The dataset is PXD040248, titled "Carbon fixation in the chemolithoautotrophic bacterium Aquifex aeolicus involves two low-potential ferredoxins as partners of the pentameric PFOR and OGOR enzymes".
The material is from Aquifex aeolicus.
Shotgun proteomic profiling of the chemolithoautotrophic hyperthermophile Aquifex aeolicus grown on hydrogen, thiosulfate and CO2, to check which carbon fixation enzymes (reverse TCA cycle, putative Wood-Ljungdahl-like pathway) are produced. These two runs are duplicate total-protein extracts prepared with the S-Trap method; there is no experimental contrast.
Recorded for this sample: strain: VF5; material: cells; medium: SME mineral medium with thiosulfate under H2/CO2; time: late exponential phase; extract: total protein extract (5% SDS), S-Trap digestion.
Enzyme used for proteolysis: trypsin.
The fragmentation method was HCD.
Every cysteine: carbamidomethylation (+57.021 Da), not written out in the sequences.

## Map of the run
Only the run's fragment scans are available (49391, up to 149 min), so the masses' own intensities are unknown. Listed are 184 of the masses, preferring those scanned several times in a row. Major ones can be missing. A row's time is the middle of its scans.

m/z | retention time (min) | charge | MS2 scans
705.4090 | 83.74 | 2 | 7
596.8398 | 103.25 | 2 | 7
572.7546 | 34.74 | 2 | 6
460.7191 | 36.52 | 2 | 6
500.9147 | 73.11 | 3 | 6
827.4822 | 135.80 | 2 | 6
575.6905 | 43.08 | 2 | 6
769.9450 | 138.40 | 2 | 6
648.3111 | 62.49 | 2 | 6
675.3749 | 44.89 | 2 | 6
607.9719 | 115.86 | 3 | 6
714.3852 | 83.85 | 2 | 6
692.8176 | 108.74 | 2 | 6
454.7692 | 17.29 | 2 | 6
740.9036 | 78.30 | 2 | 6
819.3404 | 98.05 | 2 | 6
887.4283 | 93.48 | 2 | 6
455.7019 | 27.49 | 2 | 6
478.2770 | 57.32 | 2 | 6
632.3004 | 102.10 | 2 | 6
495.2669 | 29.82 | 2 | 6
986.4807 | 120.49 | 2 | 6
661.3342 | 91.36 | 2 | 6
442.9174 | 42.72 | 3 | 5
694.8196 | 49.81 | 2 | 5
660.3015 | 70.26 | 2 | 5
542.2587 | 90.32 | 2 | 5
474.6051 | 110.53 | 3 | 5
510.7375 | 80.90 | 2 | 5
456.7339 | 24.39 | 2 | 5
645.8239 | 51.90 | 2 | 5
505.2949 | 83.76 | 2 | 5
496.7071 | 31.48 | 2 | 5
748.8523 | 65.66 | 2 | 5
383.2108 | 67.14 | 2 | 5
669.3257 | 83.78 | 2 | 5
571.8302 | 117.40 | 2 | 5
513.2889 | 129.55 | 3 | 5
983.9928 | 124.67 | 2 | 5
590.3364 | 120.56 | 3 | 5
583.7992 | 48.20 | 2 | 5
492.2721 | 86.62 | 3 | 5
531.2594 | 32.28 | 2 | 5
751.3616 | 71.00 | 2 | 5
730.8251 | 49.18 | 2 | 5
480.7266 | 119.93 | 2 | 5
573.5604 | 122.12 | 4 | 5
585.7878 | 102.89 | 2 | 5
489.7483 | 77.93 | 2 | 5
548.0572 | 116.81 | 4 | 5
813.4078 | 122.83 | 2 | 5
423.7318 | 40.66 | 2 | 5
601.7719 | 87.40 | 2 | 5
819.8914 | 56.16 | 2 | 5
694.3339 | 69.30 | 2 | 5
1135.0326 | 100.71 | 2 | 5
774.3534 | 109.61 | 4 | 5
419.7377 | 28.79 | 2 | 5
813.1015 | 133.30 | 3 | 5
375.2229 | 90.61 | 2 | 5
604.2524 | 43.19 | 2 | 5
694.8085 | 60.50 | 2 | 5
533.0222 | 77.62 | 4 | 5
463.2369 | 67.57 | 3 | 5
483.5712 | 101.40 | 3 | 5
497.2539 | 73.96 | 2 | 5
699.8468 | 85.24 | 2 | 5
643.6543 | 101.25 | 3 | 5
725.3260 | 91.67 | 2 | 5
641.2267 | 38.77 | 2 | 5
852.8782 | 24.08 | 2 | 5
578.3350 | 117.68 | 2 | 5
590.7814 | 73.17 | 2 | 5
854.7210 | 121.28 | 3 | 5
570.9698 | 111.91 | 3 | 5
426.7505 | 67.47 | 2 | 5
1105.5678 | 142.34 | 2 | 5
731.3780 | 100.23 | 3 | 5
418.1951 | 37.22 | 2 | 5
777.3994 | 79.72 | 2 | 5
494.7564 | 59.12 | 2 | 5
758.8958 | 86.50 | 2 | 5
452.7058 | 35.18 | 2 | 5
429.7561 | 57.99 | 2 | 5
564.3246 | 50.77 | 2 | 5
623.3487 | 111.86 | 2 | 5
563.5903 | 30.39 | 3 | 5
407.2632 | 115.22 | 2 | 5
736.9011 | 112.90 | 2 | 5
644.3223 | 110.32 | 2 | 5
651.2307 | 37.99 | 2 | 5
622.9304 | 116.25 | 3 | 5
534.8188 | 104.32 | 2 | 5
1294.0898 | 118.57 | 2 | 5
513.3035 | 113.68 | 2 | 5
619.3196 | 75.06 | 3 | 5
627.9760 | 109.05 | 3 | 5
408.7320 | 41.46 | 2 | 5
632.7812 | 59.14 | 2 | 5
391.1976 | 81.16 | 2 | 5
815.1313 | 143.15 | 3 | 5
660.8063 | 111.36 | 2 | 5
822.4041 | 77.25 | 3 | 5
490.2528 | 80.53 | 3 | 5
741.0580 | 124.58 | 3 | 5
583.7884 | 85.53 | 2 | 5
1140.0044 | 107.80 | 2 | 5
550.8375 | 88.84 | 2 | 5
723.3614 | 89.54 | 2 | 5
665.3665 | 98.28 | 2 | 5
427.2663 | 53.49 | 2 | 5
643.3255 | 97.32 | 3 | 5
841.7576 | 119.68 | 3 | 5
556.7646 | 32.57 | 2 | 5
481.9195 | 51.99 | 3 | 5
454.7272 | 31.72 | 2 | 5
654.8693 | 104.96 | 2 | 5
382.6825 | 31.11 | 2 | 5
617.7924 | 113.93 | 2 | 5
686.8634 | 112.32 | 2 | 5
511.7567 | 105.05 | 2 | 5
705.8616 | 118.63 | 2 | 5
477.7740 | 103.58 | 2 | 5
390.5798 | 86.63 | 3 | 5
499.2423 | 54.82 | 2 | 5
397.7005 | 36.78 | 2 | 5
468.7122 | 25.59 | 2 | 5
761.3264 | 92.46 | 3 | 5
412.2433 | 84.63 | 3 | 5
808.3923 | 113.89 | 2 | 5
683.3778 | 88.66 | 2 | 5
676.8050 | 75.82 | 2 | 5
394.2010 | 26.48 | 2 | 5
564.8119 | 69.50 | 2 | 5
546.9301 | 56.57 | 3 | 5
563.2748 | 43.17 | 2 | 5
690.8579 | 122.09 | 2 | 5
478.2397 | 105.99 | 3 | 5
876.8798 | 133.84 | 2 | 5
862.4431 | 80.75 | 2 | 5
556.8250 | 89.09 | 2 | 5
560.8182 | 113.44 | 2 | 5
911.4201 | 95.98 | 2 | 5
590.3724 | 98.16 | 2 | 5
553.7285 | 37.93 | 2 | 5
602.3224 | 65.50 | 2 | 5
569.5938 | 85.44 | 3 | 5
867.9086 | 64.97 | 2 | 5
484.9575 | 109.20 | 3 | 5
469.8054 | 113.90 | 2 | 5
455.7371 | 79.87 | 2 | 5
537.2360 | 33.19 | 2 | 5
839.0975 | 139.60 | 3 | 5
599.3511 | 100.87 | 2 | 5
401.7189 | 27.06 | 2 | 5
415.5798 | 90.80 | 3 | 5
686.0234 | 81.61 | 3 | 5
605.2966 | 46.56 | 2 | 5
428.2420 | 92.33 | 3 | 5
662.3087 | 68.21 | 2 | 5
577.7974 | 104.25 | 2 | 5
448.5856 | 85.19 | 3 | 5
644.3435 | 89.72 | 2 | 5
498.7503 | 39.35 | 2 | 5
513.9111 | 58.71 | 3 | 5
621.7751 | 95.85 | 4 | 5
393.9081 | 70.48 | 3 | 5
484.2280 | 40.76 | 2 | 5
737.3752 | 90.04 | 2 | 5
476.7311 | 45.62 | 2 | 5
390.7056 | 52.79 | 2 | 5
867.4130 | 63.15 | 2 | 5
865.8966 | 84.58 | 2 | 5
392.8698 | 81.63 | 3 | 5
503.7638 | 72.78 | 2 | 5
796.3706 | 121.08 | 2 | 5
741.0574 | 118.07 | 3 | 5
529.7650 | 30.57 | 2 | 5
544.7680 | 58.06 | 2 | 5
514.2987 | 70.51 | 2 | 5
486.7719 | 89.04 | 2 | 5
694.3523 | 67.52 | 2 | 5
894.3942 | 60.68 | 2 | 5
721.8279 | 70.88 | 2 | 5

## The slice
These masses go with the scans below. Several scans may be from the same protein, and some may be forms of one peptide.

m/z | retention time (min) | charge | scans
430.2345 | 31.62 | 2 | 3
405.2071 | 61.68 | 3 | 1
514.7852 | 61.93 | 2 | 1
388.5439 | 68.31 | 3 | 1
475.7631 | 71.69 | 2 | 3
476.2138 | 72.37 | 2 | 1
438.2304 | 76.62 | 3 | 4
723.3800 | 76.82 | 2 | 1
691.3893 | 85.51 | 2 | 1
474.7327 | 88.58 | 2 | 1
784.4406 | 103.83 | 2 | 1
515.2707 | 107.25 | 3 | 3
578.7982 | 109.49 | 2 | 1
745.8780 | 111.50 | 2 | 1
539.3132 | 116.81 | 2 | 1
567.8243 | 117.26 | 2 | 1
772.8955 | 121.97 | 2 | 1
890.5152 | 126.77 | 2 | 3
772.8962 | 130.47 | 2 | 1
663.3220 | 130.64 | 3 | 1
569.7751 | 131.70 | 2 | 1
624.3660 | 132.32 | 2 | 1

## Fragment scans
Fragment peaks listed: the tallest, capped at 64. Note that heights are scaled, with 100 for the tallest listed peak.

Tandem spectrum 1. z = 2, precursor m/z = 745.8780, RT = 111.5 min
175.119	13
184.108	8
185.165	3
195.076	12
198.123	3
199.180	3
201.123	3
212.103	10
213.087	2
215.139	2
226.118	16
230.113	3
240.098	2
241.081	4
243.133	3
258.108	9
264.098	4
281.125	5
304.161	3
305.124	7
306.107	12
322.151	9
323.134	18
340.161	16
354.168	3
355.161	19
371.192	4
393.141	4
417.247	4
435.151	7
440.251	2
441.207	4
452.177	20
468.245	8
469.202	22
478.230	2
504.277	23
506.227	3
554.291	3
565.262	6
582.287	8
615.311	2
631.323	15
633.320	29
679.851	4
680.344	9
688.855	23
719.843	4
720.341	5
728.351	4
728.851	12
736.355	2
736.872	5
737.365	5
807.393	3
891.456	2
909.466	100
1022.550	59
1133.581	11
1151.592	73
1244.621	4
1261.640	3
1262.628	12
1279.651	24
Likeliest peptide: NPQEIYLESLER
Probability: 99%
Other contenders: none close
Marked peaks: 175.119 [y1]; 304.161 [y2]; 417.247 [y3]; 504.277 [y4]; 633.320 [y5]; 909.466 [y7]; 1022.550 [y8]; 1151.592 [y9]; 1279.651 [y10]; 688.855 [y11(2+)]; 212.103 [b2]; 340.161 [b3]; 469.202 [b4]; 582.287 [b5]; 615.311 [y5-H2O]; 891.456 [y7-H2O]; 1133.581 [y9-H2O]; 1261.640 [y10-H2O]; 1262.628 [y10-NH3]; 631.323 [y10-H2O(2+)]; 679.851 [y11-H2O(2+)]; 680.344 [y11-NH3(2+)]; 195.076 [b2-NH3]; 322.151 [b3-H2O]; 323.134 [b3-NH3]; 452.177 [b4-NH3]; 565.262 [b5-NH3]; 184.108 [a2]; 441.207 [a4]; 554.291 [a5]; 736.872 [precursor-H2O(2+)]; 737.365 [precursor-NH3(2+)]; 198.123 [int. PQ-CO]; 201.123 [int. SL]; 215.139 [int. EI-CO]; 226.118 [int. PQ]; 230.113 [int. QE-CO]; 240.098 [int. QE-H2O]; 243.133 [int. EI]; 258.108 [int. QE]; 355.161 [int. PQE]; 371.192 [int. QEI]; 468.245 [int. PQEI]

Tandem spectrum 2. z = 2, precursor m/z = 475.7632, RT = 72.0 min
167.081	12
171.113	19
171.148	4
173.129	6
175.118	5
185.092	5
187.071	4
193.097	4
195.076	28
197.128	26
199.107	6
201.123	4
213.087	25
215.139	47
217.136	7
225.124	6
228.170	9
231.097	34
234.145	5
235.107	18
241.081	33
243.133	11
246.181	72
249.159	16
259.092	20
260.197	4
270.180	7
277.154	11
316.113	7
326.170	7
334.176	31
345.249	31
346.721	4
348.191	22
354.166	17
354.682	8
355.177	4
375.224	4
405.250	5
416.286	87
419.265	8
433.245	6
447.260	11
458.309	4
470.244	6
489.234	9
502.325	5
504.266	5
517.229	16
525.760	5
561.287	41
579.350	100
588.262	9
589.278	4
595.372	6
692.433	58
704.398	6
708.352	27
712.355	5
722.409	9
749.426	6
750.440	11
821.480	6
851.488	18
Likeliest peptide: EELYAVVK
Probability: 99%
Other contenders: none close
Marked peaks: 246.181 [y2]; 345.249 [y3]; 416.286 [y4]; 579.350 [y5]; 692.433 [y6]; 346.721 [y6(2+)]; 821.480 [y7]; 259.092 [b2]; 228.170 [y2-H2O]; 241.081 [b2-H2O]; 354.166 [b3-H2O]; 517.229 [b4-H2O]; 588.262 [b5-H2O]; 231.097 [a2]; 171.113 [int. AV]; 215.139 [int. EL-CO]; 225.124 [int. EL-H2O]; 235.107 [int. YA]; 243.133 [int. EL]; 249.159 [int. LY-CO]; 270.180 [int. AVV]; 277.154 [int. LY]; 334.176 [int. YAV]; 348.191 [int. LYA]; 433.245 [int. YAVV]; 447.260 [int. LYAV]

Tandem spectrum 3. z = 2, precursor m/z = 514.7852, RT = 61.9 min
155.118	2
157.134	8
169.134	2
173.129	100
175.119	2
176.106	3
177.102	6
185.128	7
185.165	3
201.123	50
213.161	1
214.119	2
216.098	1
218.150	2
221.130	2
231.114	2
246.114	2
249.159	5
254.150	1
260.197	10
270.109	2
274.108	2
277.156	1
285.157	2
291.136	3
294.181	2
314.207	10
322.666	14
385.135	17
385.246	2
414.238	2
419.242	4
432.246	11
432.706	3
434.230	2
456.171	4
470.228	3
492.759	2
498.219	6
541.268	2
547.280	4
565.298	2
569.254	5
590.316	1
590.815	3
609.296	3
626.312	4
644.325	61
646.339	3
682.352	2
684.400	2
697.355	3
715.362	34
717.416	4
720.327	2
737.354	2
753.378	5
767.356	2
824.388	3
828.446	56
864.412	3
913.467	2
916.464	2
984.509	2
Likeliest peptide: TVIAPDGDLK
Probability: 99%
Other contenders: none close
Marked peaks: 260.197 [y2]; 432.246 [y4]; 644.325 [y6]; 322.666 [y6(2+)]; 715.362 [y7]; 828.446 [y8]; 201.123 [b2]; 314.207 [b3]; 385.246 [b4]; 414.238 [y4-H2O]; 626.312 [y6-H2O]; 697.355 [y7-H2O]; 173.129 [a2]; 157.134 [int. IA-CO]; 185.128 [int. IA]; 185.165 [int. VI-CO]; 213.161 [int. VI]; 270.109 [int. PDG]; 385.135 [int. PDGD]; 498.219 [int. PDGDL]

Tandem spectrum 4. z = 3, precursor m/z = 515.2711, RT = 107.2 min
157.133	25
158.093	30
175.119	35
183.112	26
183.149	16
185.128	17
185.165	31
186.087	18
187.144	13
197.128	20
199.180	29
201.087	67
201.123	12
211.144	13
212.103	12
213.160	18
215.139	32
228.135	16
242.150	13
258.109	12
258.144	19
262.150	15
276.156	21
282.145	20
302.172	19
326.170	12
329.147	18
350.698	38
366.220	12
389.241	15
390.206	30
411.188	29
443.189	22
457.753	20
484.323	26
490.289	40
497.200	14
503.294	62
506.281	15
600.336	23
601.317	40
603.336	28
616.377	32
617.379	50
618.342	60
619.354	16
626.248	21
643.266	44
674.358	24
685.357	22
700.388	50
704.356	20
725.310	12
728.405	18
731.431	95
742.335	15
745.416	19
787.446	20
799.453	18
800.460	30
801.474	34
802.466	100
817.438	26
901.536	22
Likeliest peptide: NAQEAEVALQTLEK
Probability: 99%
Other contenders: none close
Marked peaks: 276.156 [y2]; 389.241 [y3]; 490.289 [y4]; 618.342 [y5]; 731.431 [y6]; 366.220 [y6(2+)]; 802.466 [y7]; 901.536 [y8]; 186.087 [b2]; 443.189 [b4]; 643.266 [b6]; 742.335 [b7]; 258.144 [y2-H2O]; 600.336 [y5-H2O]; 601.317 [y5-NH3]; 497.200 [b5-NH3]; 626.248 [b6-NH3]; 725.310 [b7-NH3]; 158.093 [a2]; 329.147 [int. AQE]

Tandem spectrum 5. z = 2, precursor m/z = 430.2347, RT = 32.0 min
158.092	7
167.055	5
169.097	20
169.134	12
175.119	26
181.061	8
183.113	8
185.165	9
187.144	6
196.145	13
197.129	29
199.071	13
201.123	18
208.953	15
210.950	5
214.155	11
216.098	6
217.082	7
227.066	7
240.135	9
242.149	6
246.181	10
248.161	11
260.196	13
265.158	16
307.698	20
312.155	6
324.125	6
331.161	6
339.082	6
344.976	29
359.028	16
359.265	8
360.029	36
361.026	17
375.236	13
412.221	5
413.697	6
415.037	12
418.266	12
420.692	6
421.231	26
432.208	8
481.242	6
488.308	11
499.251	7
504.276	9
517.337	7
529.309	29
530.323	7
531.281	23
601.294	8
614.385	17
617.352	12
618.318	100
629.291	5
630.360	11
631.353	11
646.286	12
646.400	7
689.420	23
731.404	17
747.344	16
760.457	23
Likeliest peptide: GAISVQER
Probability: 95%
Other contenders: none close
Marked peaks: 175.119 [y1]; 531.281 [y4]; 618.318 [y5]; 731.404 [y6]; 242.149 [b3]; 158.092 [y1-NH3]; 601.294 [y5-NH3]; 214.155 [a3]; 421.231 [precursor-H2O(2+)]

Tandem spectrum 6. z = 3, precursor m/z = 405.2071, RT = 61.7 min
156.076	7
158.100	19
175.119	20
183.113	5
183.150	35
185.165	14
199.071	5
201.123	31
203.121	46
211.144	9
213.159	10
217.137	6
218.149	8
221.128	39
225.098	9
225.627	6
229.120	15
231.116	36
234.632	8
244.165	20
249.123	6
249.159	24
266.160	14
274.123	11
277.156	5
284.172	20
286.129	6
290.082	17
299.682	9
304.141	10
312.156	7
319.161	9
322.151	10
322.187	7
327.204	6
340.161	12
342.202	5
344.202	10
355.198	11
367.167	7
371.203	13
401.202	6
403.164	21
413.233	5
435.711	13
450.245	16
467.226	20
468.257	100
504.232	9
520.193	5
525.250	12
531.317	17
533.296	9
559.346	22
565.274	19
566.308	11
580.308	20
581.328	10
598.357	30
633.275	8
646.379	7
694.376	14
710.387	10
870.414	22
Likeliest peptide: MVICEIPSHK
Probability: 99%
Other contenders: none close
Marked peaks: 284.172 [y2]; 371.203 [y3]; 468.257 [y4]; 234.632 [y4(2+)]; 710.387 [y6]; 870.414 [y7]; 435.711 [y7(2+)]; 231.116 [b2]; 344.202 [b3]; 504.232 [b4]; 633.275 [b5]; 266.160 [y2-H2O]; 450.245 [y4-H2O]; 225.627 [y4-H2O(2+)]; 525.250 [b9-H2O(2+)]; 203.121 [a2]; 304.141 [int. PSH-H2O]; 322.151 [int. PSH]; 403.164 [int. ICE]

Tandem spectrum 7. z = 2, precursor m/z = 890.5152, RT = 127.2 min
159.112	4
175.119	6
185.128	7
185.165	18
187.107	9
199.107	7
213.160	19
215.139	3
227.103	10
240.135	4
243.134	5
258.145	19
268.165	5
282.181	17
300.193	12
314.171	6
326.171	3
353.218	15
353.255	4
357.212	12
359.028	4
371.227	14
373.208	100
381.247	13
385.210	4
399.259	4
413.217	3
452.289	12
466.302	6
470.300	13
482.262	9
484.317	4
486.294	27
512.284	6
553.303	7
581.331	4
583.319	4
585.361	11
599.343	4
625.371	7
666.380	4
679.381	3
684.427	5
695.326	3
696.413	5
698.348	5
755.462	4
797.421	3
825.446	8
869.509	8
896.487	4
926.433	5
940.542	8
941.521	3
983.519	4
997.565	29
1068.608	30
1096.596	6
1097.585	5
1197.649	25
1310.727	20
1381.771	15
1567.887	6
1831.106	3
Likeliest peptide: IVSVALEAGANAVVIPEK
Probability: 99%
Other contenders: none close
Marked peaks: 373.208 [y3]; 486.294 [y4]; 585.361 [y5]; 684.427 [y6]; 755.462 [y7]; 869.509 [y8]; 940.542 [y9]; 997.565 [y10]; 1068.608 [y11]; 1197.649 [y12]; 1310.727 [y13]; 1381.771 [y14]; 1567.887 [y16]; 213.160 [b2]; 300.193 [b3]; 399.259 [b4]; 470.300 [b5]; 1096.596 [b12]; 258.145 [y2-H2O]; 825.446 [y17-NH3(2+)]; 282.181 [b3-H2O]; 381.247 [b4-H2O]; 452.289 [b5-H2O]; 185.165 [a2]; 159.112 [int. VS-CO]; 185.128 [int. AL]; 187.107 [int. VS]; 199.107 [int. PE-CO]; 215.139 [int. LE-CO]; 227.103 [int. PE]; 243.134 [int. LE]; 314.171 [int. ALE]; 357.212 [int. VSVA]; 371.227 [int. SVAL]; 385.210 [int. ALEA]

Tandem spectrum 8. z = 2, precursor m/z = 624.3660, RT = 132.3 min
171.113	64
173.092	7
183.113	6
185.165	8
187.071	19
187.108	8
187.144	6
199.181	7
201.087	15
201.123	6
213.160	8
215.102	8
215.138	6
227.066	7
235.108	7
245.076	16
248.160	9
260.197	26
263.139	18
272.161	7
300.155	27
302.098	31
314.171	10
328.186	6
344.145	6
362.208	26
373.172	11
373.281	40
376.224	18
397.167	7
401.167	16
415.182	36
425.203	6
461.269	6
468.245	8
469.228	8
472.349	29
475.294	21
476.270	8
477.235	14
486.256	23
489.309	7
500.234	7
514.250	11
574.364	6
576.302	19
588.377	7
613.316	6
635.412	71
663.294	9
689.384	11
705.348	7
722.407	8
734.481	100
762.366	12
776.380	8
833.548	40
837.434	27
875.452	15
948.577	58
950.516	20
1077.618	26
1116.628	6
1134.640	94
Likeliest peptide: LGEDVVYVLIK
Probability: 99%
Other contenders: none close
Marked peaks: 260.197 [y2]; 373.281 [y3]; 472.349 [y4]; 635.412 [y5]; 734.481 [y6]; 833.548 [y7]; 948.577 [y8]; 1077.618 [y9]; 1134.640 [y10]; 171.113 [b2]; 300.155 [b3]; 415.182 [b4]; 514.250 [b5]; 613.316 [b6]; 776.380 [b7]; 875.452 [b8]; 1116.628 [y10-H2O]; 272.161 [a3]; 486.256 [a5]; 185.165 [int. VL-CO]; 187.071 [int. GE]; 187.108 [int. DV-CO]; 213.160 [int. VL]; 215.102 [int. DV]; 227.066 [int. ED-H2O]; 245.076 [int. ED]; 263.139 [int. VY]; 302.098 [int. GED]; 314.171 [int. DVV]; 344.145 [int. EDV]; 362.208 [int. VVY]; 376.224 [int. YVL]; 401.167 [int. GEDV]; 475.294 [int. VYVL]; 477.235 [int. DVVY]; 489.309 [int. YVLI]
Probably mixed in: EAVIDFVLDTK [z=2] - 201.087 [b2]; 248.160 [y2]; 476.270 [y4]; 722.407 [y6]; 837.434 [y7]; 950.516 [y8]

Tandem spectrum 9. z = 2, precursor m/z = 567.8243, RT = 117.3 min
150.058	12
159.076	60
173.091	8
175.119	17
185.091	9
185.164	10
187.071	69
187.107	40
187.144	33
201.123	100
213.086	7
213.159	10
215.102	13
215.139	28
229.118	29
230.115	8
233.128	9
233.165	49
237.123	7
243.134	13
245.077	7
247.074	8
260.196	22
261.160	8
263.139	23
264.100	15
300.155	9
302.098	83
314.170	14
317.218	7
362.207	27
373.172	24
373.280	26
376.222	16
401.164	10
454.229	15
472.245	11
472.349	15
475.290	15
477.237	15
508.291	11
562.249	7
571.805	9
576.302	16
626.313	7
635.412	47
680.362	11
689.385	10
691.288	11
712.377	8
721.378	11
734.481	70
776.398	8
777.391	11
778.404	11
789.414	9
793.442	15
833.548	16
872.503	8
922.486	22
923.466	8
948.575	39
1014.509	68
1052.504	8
Relative to scan 8, this peptide measures about 113.08 Da lighter. Recurring here: that scan's y2, y3, y4, y5, y6, y7 and y8. Shifted by that mass: scan 8's b3 to 187.071 (b2 here), b4 to 302.098 (b3 here), b5 to 401.164 (b4 here).
Likeliest peptide: GEDVVYVLIK
Probability: 99%
Other contenders: none close
Marked peaks: 260.196 [y2]; 373.280 [y3]; 472.349 [y4]; 635.412 [y5]; 734.481 [y6]; 833.548 [y7]; 948.575 [y8]; 187.071 [b2]; 302.098 [b3]; 401.164 [b4]; 159.076 [a2]; 373.172 [a4]; 314.170 [int. DVV]; 362.207 [int. VVY]; 376.222 [int. YVL]; 475.290 [int. VYVL]; 477.237 [int. DVVY]

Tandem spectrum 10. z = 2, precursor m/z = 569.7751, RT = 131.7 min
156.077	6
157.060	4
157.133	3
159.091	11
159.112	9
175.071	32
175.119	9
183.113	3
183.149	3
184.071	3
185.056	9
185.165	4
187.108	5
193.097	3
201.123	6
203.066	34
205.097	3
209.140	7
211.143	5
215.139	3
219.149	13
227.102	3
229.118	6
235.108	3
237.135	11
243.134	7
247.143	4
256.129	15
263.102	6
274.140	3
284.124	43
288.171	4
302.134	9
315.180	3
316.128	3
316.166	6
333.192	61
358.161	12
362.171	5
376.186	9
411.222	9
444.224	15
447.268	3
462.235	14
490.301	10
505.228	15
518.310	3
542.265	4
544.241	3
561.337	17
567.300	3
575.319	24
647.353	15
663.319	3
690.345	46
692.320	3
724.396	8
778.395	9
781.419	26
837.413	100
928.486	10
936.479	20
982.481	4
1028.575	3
Likeliest peptide: DSVFDIEWK
Probability: 99%
Other contenders: none close
Marked peaks: 333.192 [y2]; 462.235 [y3]; 575.319 [y4]; 690.345 [y5]; 837.413 [y6]; 936.479 [y7]; 203.066 [b2]; 302.134 [b3]; 315.180 [y2-H2O]; 316.166 [y2-NH3]; 444.224 [y3-H2O]; 185.056 [b2-H2O]; 284.124 [b3-H2O]; 175.071 [a2]; 274.140 [a3]; 159.112 [int. SV-CO]; 187.108 [int. SV]; 201.123 [int. DI-CO]; 215.139 [int. IE-CO]; 219.149 [int. VF-CO]; 229.118 [int. DI]; 235.108 [int. FD-CO]; 243.134 [int. IE]; 247.143 [int. VF]; 263.102 [int. FD]; 316.128 [int. EW]; 358.161 [int. DIE]; 362.171 [int. VFD]; 376.186 [int. FDI]; 505.228 [int. FDIE]; 544.241 [int. DIEW]; 159.091 [imm(W)]

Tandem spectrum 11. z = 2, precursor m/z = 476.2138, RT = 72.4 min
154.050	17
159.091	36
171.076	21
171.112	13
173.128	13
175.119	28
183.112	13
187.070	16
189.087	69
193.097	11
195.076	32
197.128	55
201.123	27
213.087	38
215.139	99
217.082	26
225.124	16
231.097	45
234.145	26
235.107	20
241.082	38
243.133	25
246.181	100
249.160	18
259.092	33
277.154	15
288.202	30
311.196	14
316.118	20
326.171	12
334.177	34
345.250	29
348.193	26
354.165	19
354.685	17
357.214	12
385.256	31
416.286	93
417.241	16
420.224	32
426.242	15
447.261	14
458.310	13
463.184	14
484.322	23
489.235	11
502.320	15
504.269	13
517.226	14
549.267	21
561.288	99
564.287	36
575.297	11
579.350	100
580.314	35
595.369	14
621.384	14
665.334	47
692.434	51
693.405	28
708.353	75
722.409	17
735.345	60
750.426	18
Likeliest peptide: SEWEWSK
Probability: 65%
Other contenders: none close
Marked peaks: 234.145 [y2]; 420.224 [y3]; 549.267 [y4]; 735.345 [y5]; 217.082 [b2]; 189.087 [a2]; 159.091 [imm(W)]
Probably mixed in: EELYAVVK [z=2] - 246.181 [y2]; 259.092 [b2]; 345.250 [y3]; 416.286 [y4]; 579.350 [y5]; 692.434 [y6]

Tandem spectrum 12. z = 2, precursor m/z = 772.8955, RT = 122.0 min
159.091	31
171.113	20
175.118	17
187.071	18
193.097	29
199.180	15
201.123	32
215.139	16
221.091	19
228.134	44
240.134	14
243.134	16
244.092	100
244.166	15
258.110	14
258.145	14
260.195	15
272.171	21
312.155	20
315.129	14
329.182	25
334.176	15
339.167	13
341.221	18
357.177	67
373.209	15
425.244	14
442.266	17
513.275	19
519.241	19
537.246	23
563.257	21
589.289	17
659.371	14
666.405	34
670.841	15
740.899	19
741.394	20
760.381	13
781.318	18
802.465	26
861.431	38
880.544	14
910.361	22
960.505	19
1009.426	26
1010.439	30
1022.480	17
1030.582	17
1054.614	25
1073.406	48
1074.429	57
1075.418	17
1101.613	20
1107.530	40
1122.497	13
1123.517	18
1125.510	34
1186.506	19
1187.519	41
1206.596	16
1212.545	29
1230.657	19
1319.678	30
Likeliest peptide: N(deam)AQEAEVALQTLEK
Probability: 50%
Other contenders: DLQDLVTGEEAVQK (5%)
The fragments do not clearly separate these candidates.
Marked peaks under the best match: 802.465 [y7]; 1030.582 [y9]; 1101.613 [y10]; 1230.657 [y11]; 187.071 [b2]; 315.129 [b3]; 258.145 [y2-H2O]; 442.266 [y8-H2O(2+)]

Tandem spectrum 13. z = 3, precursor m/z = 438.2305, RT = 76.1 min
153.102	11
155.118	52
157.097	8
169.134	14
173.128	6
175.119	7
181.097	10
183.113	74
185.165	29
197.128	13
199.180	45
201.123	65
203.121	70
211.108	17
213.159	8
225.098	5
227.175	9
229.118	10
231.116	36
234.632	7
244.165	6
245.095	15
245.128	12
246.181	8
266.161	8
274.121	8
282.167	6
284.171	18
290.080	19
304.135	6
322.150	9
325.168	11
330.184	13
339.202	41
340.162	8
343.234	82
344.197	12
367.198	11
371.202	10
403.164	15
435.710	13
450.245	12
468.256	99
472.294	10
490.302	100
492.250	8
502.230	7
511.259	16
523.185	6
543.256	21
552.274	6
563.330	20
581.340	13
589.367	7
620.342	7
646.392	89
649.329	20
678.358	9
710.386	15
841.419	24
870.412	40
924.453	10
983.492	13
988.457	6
Against scan 6, the neutral mass is about 99.07 Da heavier. Shared peaks include scan 6's y2, y3, y4, y4(2+), y6, y7 and y7(2+). Moved by the same mass: scan 6's b2 to 330.184 (b3 here).
Likeliest peptide: VMVICEIPSHK
Probability: 99%
Other contenders: none close
Marked peaks: 284.171 [y2]; 371.202 [y3]; 468.256 [y4]; 234.632 [y4(2+)]; 581.340 [y5]; 710.386 [y6]; 870.412 [y7]; 435.710 [y7(2+)]; 983.492 [y8]; 492.250 [y8(2+)]; 231.116 [b2]; 330.184 [b3]; 266.161 [y2-H2O]; 450.245 [y4-H2O]; 563.330 [y5-H2O]; 282.167 [y5-H2O(2+)]; 203.121 [a2]; 322.150 [int. PSH]; 344.197 [int. MVI]; 403.164 [int. ICE]; 502.230 [int. VICE]
Probably mixed in: EVGVFPVK [z=2] - 229.118 [b2]; 246.181 [y2]; 343.234 [y3]; 490.302 [y4]; 589.367 [y5]; 646.392 [y6]

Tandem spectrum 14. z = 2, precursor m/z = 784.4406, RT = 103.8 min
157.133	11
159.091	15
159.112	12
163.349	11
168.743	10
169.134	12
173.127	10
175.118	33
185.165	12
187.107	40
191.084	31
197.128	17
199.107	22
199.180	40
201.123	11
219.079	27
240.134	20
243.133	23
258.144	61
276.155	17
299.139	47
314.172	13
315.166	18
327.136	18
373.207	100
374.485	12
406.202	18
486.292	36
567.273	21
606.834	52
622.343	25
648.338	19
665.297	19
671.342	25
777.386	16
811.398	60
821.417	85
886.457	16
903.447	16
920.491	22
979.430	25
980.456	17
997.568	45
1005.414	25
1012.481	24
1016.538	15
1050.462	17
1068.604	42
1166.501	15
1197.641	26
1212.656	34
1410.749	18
Compared with scan 7, this peptide measures about 212.15 Da lighter. The peaks in common include that scan's y3, y4, y10, y11 and y12. Shifted by that mass: that scan's b4 to 187.107 (b2 here), b5 to 258.144 (b3 here).
Likeliest peptide: SVALEAGANAVVIPEK
Probability: 99%
Other contenders: none close
Marked peaks: 276.155 [y2]; 373.207 [y3]; 486.292 [y4]; 997.568 [y10]; 1068.604 [y11]; 1197.641 [y12]; 187.107 [b2]; 258.144 [b3]; 240.134 [b3-H2O]; 159.112 [a2]; 314.172 [int. ALE]

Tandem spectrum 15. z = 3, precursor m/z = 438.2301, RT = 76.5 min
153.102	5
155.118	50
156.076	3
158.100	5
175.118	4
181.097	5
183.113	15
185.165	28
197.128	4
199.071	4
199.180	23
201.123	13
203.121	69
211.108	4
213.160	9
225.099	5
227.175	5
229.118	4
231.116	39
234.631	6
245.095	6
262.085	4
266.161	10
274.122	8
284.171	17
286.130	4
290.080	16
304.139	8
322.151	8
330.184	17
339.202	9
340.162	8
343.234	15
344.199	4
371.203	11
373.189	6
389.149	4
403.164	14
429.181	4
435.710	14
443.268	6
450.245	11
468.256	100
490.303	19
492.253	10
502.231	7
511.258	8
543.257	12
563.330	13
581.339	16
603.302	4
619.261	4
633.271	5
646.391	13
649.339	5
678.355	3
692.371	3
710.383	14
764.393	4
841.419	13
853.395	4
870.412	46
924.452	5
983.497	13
Same precursor as scan 13 and at about the same time. Shared peaks include that scan's y4, y4(2+), y5, y6, y7, y7(2+), y8 and y8(2+).
Likeliest peptide: VMVICEIPSHK
Probability: 99%
Other contenders: none close
Marked peaks: 284.171 [y2]; 371.203 [y3]; 468.256 [y4]; 234.631 [y4(2+)]; 581.339 [y5]; 710.383 [y6]; 870.412 [y7]; 435.710 [y7(2+)]; 983.497 [y8]; 492.253 [y8(2+)]; 231.116 [b2]; 330.184 [b3]; 443.268 [b4]; 603.302 [b5]; 266.161 [y2-H2O]; 450.245 [y4-H2O]; 563.330 [y5-H2O]; 692.371 [y6-H2O]; 203.121 [a2]; 185.165 [int. VI-CO]; 213.160 [int. VI]; 225.099 [int. SH]; 262.085 [int. CE-CO]; 274.122 [int. IC]; 290.080 [int. CE]; 304.139 [int. PSH-H2O]; 322.151 [int. PSH]; 344.199 [int. MVI]; 373.189 [int. VIC]; 403.164 [int. ICE]; 502.231 [int. VICE]

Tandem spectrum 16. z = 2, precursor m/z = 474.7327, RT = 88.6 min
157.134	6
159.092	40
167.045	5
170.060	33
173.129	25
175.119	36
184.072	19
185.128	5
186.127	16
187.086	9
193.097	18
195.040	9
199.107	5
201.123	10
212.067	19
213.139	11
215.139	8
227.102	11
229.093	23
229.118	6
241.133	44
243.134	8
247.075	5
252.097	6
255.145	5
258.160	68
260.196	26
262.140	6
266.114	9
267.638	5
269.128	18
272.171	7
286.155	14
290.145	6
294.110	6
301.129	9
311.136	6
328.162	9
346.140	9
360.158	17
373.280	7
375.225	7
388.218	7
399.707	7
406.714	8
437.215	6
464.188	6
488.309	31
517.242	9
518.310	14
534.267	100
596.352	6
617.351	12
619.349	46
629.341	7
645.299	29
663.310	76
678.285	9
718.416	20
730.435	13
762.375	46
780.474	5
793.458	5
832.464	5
Likeliest peptide: WVEPFDR
Probability: 99%
Other contenders: none close
Marked peaks: 175.119 [y1]; 290.145 [y2]; 437.215 [y3]; 534.267 [y4]; 267.638 [y4(2+)]; 663.310 [y5]; 762.375 [y6]; 286.155 [b2]; 517.242 [y4-NH3]; 645.299 [y5-H2O]; 258.160 [a2]; 199.107 [int. EP-CO]; 201.123 [int. VE-CO]; 227.102 [int. EP]; 229.118 [int. VE]; 360.158 [int. PFD]; 159.092 [imm(W)]

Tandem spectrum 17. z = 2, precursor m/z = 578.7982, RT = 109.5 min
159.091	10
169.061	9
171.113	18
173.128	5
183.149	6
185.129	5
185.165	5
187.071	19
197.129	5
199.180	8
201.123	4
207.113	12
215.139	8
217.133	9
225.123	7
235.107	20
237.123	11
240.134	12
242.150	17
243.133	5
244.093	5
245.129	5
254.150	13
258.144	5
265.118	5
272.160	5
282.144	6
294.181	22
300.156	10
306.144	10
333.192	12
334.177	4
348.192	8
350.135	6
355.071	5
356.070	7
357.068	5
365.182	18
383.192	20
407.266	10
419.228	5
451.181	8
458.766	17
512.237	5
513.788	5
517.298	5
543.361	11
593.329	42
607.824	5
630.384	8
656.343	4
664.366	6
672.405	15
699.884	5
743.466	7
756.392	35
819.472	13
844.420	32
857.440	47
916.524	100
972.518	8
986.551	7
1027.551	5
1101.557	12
Likeliest peptide: EGITYGEIFK
Probability: 99%
Other contenders: none close
Marked peaks: 294.181 [y2]; 407.266 [y3]; 593.329 [y5]; 756.392 [y6]; 857.440 [y7]; 1027.551 [y9]; 187.071 [b2]; 300.156 [b3]; 169.061 [b2-H2O]; 282.144 [b3-H2O]; 383.192 [b4-H2O]; 272.160 [a3]; 350.135 [int. YGE]; 451.181 [int. TYGE]
Probably mixed in: VAYALIEKPEEGVWK [z=3] - 171.113 [b2]; 333.192 [y2]; 334.177 [b3]; 844.420 [y7]; 972.518 [y8]; 1101.557 [y9]

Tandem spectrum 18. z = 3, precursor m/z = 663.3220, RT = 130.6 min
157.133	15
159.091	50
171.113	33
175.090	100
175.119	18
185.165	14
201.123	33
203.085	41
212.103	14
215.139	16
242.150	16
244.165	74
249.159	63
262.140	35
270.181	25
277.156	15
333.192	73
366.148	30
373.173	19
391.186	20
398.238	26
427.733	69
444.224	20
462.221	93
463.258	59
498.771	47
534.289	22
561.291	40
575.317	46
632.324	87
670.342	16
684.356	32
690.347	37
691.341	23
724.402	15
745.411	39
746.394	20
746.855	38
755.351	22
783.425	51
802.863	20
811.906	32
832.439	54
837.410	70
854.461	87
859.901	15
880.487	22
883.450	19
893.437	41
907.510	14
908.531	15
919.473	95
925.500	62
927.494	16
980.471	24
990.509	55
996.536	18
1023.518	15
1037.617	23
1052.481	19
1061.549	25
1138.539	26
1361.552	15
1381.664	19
Relative to scan 10, this peptide measures about 849.41 Da heavier. The peaks in common include scan 10's y2, y4, y5 and y6. Shifted by that mass: scan 10's b2 to 1052.481 (b9 here).
Likeliest peptide: AMYIQDKDSVFDIEWK
Probability: 99%
Other contenders: none close
Marked peaks: 333.192 [y2]; 575.317 [y4]; 690.347 [y5]; 837.410 [y6]; 1023.518 [y8]; 1138.539 [y9]; 1381.664 [y11]; 691.341 [y11(2+)]; 811.906 [y13(2+)]; 893.437 [y14(2+)]; 203.085 [b2]; 366.148 [b3]; 1052.481 [b9]; 444.224 [y3-H2O]; 746.855 [y12-NH3(2+)]; 175.090 [a2]; 159.091 [imm(W)]

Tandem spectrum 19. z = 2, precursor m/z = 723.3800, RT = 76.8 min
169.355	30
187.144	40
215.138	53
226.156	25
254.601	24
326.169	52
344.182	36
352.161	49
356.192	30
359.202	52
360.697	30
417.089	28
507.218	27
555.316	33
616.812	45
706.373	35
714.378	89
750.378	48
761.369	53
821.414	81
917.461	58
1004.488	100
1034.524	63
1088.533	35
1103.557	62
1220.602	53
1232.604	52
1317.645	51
Likeliest peptide: KPWNVAYVEPSR
Probability: 99%
Other contenders: none close
Marked peaks: 359.202 [y3]; 750.378 [y6]; 821.414 [y7]; 1034.524 [y9]; 1220.602 [y10]; 1317.645 [y11]; 226.156 [b2]; 714.378 [precursor-H2O(2+)]; 326.169 [int. VEP]

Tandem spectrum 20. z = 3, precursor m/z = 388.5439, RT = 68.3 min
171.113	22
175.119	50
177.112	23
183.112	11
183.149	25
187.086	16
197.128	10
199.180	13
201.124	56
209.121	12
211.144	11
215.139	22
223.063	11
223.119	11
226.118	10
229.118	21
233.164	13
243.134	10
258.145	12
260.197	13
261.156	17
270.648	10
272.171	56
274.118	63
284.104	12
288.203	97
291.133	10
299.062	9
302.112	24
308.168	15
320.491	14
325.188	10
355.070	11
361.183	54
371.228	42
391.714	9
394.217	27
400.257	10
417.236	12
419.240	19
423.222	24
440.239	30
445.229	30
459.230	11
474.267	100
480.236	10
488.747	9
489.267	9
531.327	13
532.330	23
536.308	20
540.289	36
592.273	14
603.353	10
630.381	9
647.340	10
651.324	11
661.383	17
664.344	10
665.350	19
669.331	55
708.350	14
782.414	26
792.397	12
Likeliest peptide: GINPLEHDIR
Probability: 99%
Other contenders: none close
Marked peaks: 175.119 [y1]; 288.203 [y2]; 540.289 [y4]; 270.648 [y4(2+)]; 669.331 [y5]; 782.414 [y6]; 391.714 [y6(2+)]; 440.239 [y7(2+)]; 171.113 [b2]; 651.324 [y5-H2O]; 488.747 [y8-NH3(2+)]; 325.188 [int. INP]; 592.273 [int. PLEHD]

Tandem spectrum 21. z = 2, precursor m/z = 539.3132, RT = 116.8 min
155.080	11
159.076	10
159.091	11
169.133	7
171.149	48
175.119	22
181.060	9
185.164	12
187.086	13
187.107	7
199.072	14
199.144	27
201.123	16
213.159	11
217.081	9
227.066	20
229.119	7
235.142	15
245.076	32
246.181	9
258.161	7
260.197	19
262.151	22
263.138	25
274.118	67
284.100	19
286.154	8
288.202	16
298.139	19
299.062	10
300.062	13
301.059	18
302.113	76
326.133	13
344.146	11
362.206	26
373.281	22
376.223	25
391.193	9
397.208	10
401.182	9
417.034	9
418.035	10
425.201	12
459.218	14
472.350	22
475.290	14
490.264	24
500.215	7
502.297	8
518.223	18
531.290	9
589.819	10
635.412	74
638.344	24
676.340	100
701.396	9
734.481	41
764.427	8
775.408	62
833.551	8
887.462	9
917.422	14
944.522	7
Relative to scan 9, the neutral mass is about 57.02 Da lighter. The peaks in common include that scan's y2, y3, y4, y5, y6 and y7. Shifted by that mass: that scan's b3 to 245.076 (b2 here), b4 to 344.146 (b3 here).
Likeliest peptide: EDVVYVLIK
Probability: 99%
Other contenders: none close
Marked peaks: 260.197 [y2]; 373.281 [y3]; 472.350 [y4]; 635.412 [y5]; 734.481 [y6]; 833.551 [y7]; 245.076 [b2]; 344.146 [b3]; 227.066 [b2-H2O]; 326.133 [b3-H2O]; 425.201 [b4-H2O]; 217.081 [a2]; 362.206 [int. VVY]; 376.223 [int. YVL]; 475.290 [int. VYVL]

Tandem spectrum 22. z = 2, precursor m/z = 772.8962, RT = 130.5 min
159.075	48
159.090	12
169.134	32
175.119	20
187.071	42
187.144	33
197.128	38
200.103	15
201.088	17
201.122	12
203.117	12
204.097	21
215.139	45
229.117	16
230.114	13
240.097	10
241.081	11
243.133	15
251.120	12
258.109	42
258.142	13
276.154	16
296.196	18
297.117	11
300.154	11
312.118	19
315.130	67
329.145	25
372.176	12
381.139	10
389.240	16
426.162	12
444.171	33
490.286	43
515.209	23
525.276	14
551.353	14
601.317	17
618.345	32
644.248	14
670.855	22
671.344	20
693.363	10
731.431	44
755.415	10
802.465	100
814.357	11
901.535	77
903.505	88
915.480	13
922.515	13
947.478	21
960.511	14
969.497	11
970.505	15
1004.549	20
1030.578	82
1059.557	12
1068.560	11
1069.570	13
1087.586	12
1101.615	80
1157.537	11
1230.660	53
Relative to scan 4, the neutral mass is about 0.99 Da heavier. The peaks in common include that scan's y2, y3, y4, y5, y6, y7 and y8. Shifted by that mass: that scan's b2 to 187.071, b4 to 444.171, b6 to 644.248.
Likeliest peptide: N(deam)AQEAEVALQTLEK
Probability: 98%
Other contenders: none close
Marked peaks: 276.154 [y2]; 389.240 [y3]; 490.286 [y4]; 618.345 [y5]; 731.431 [y6]; 802.465 [y7]; 901.535 [y8]; 1030.578 [y9]; 1101.615 [y10]; 1230.660 [y11]; 187.071 [b2]; 315.130 [b3]; 444.171 [b4]; 515.209 [b5]; 644.248 [b6]; 814.357 [b8]; 258.142 [y2-H2O]; 601.317 [y5-NH3]; 670.855 [y12-H2O(2+)]; 671.344 [y12-NH3(2+)]; 297.117 [b3-H2O]; 426.162 [b4-H2O]; 159.075 [a2]; 187.144 [int. TL-CO]; 197.128 [int. TL-H2O]; 200.103 [int. AQ]; 201.088 [int. EA]; 201.122 [int. EV-CO]; 215.139 [int. TL]; 229.117 [int. EV]; 230.114 [int. QT]; 240.097 [int. QE-H2O]; 243.133 [int. LE]; 258.109 [int. QE]; 300.154 [int. AEV]; 329.145 [int. AQE]

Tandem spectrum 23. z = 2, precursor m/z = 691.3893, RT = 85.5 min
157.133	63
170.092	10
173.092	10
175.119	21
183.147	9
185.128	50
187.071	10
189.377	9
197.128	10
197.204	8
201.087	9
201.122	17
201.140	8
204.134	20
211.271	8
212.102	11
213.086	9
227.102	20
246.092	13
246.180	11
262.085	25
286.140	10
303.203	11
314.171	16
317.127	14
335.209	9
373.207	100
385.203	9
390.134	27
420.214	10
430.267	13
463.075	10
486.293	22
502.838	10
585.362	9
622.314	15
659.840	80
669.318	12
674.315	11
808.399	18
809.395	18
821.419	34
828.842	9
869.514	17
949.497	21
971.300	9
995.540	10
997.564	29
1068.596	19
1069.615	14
Relative to scan 14, this peptide measures about 186.10 Da lighter. Recurring here: scan 14's y3, y4, y10 and y11.
Likeliest peptide: ALEAGANAVVIPEK
Probability: 99%
Other contenders: none close
Marked peaks: 373.207 [y3]; 486.293 [y4]; 585.362 [y5]; 869.514 [y8]; 997.564 [y10]; 1068.596 [y11]; 185.128 [b2]; 314.171 [b3]; 385.203 [b4]; 157.133 [a2]

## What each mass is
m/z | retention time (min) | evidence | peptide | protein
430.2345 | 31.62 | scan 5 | GAISVQER | glyQ
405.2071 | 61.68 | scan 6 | MVICEIPSHK | rpmJ
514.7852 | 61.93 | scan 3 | TVIAPDGDLK | aq_1922
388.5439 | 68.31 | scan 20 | GINPLEHDIR | glyQ
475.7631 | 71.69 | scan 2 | EELYAVVK | aq_1922
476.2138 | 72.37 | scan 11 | SEWEWSK (uncertain) | glyQ, if the peptide is right
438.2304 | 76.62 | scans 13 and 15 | VMVICEIPSHK | rpmJ
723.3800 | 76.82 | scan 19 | KPWNVAYVEPSR | glyQ
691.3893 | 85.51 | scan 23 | ALEAGANAVVIPEK | aq_1922
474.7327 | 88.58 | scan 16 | WVEPFDR | aq_1922
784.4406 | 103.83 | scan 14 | SVALEAGANAVVIPEK | aq_1922
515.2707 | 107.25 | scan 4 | NAQEAEVALQTLEK | aq_1922
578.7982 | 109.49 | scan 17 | EGITYGEIFK | glyQ
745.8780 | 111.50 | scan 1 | NPQEIYLESLER | glyQ
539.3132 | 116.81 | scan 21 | EDVVYVLIK | aq_1922
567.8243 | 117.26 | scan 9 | GEDVVYVLIK | aq_1922
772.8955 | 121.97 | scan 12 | N(deam)AQEAEVALQTLEK (uncertain) | aq_1922, if the peptide is right
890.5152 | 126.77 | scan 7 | IVSVALEAGANAVVIPEK | aq_1922
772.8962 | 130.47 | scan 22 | N(deam)AQEAEVALQTLEK | aq_1922
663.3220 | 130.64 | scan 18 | AMYIQDKDSVFDIEWK | glyQ
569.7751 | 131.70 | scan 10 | DSVFDIEWK | glyQ
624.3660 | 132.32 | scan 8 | LGEDVVYVLIK | aq_1922

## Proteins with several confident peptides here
- Scans 1, 5, 10, 17, 18, 19 and 20: 7 peptides of Glycine--tRNA ligase alpha subunit (glyQ, O67081). These scans cover residues 46-57, 87-98, 100-109, 165-190 and 250-257 of its 285 residues. Scan 11 may belong here too.
- Scans 2, 3, 4, 7, 8, 9, 14, 16, 21, 22 and 23: 10 peptides of 3-dehydroquinate synthase homolog (aq_1922, O67751). These scans cover residues 7-13, 15-32, 45-65 and 102-123 of its 331 residues. Scan 12 may belong here too.
- Scans 6, 13 and 15: 2 peptides of Large ribosomal subunit protein bL36 (rpmJ, O66487). These scans cover residues 23-33 of its 37 residues.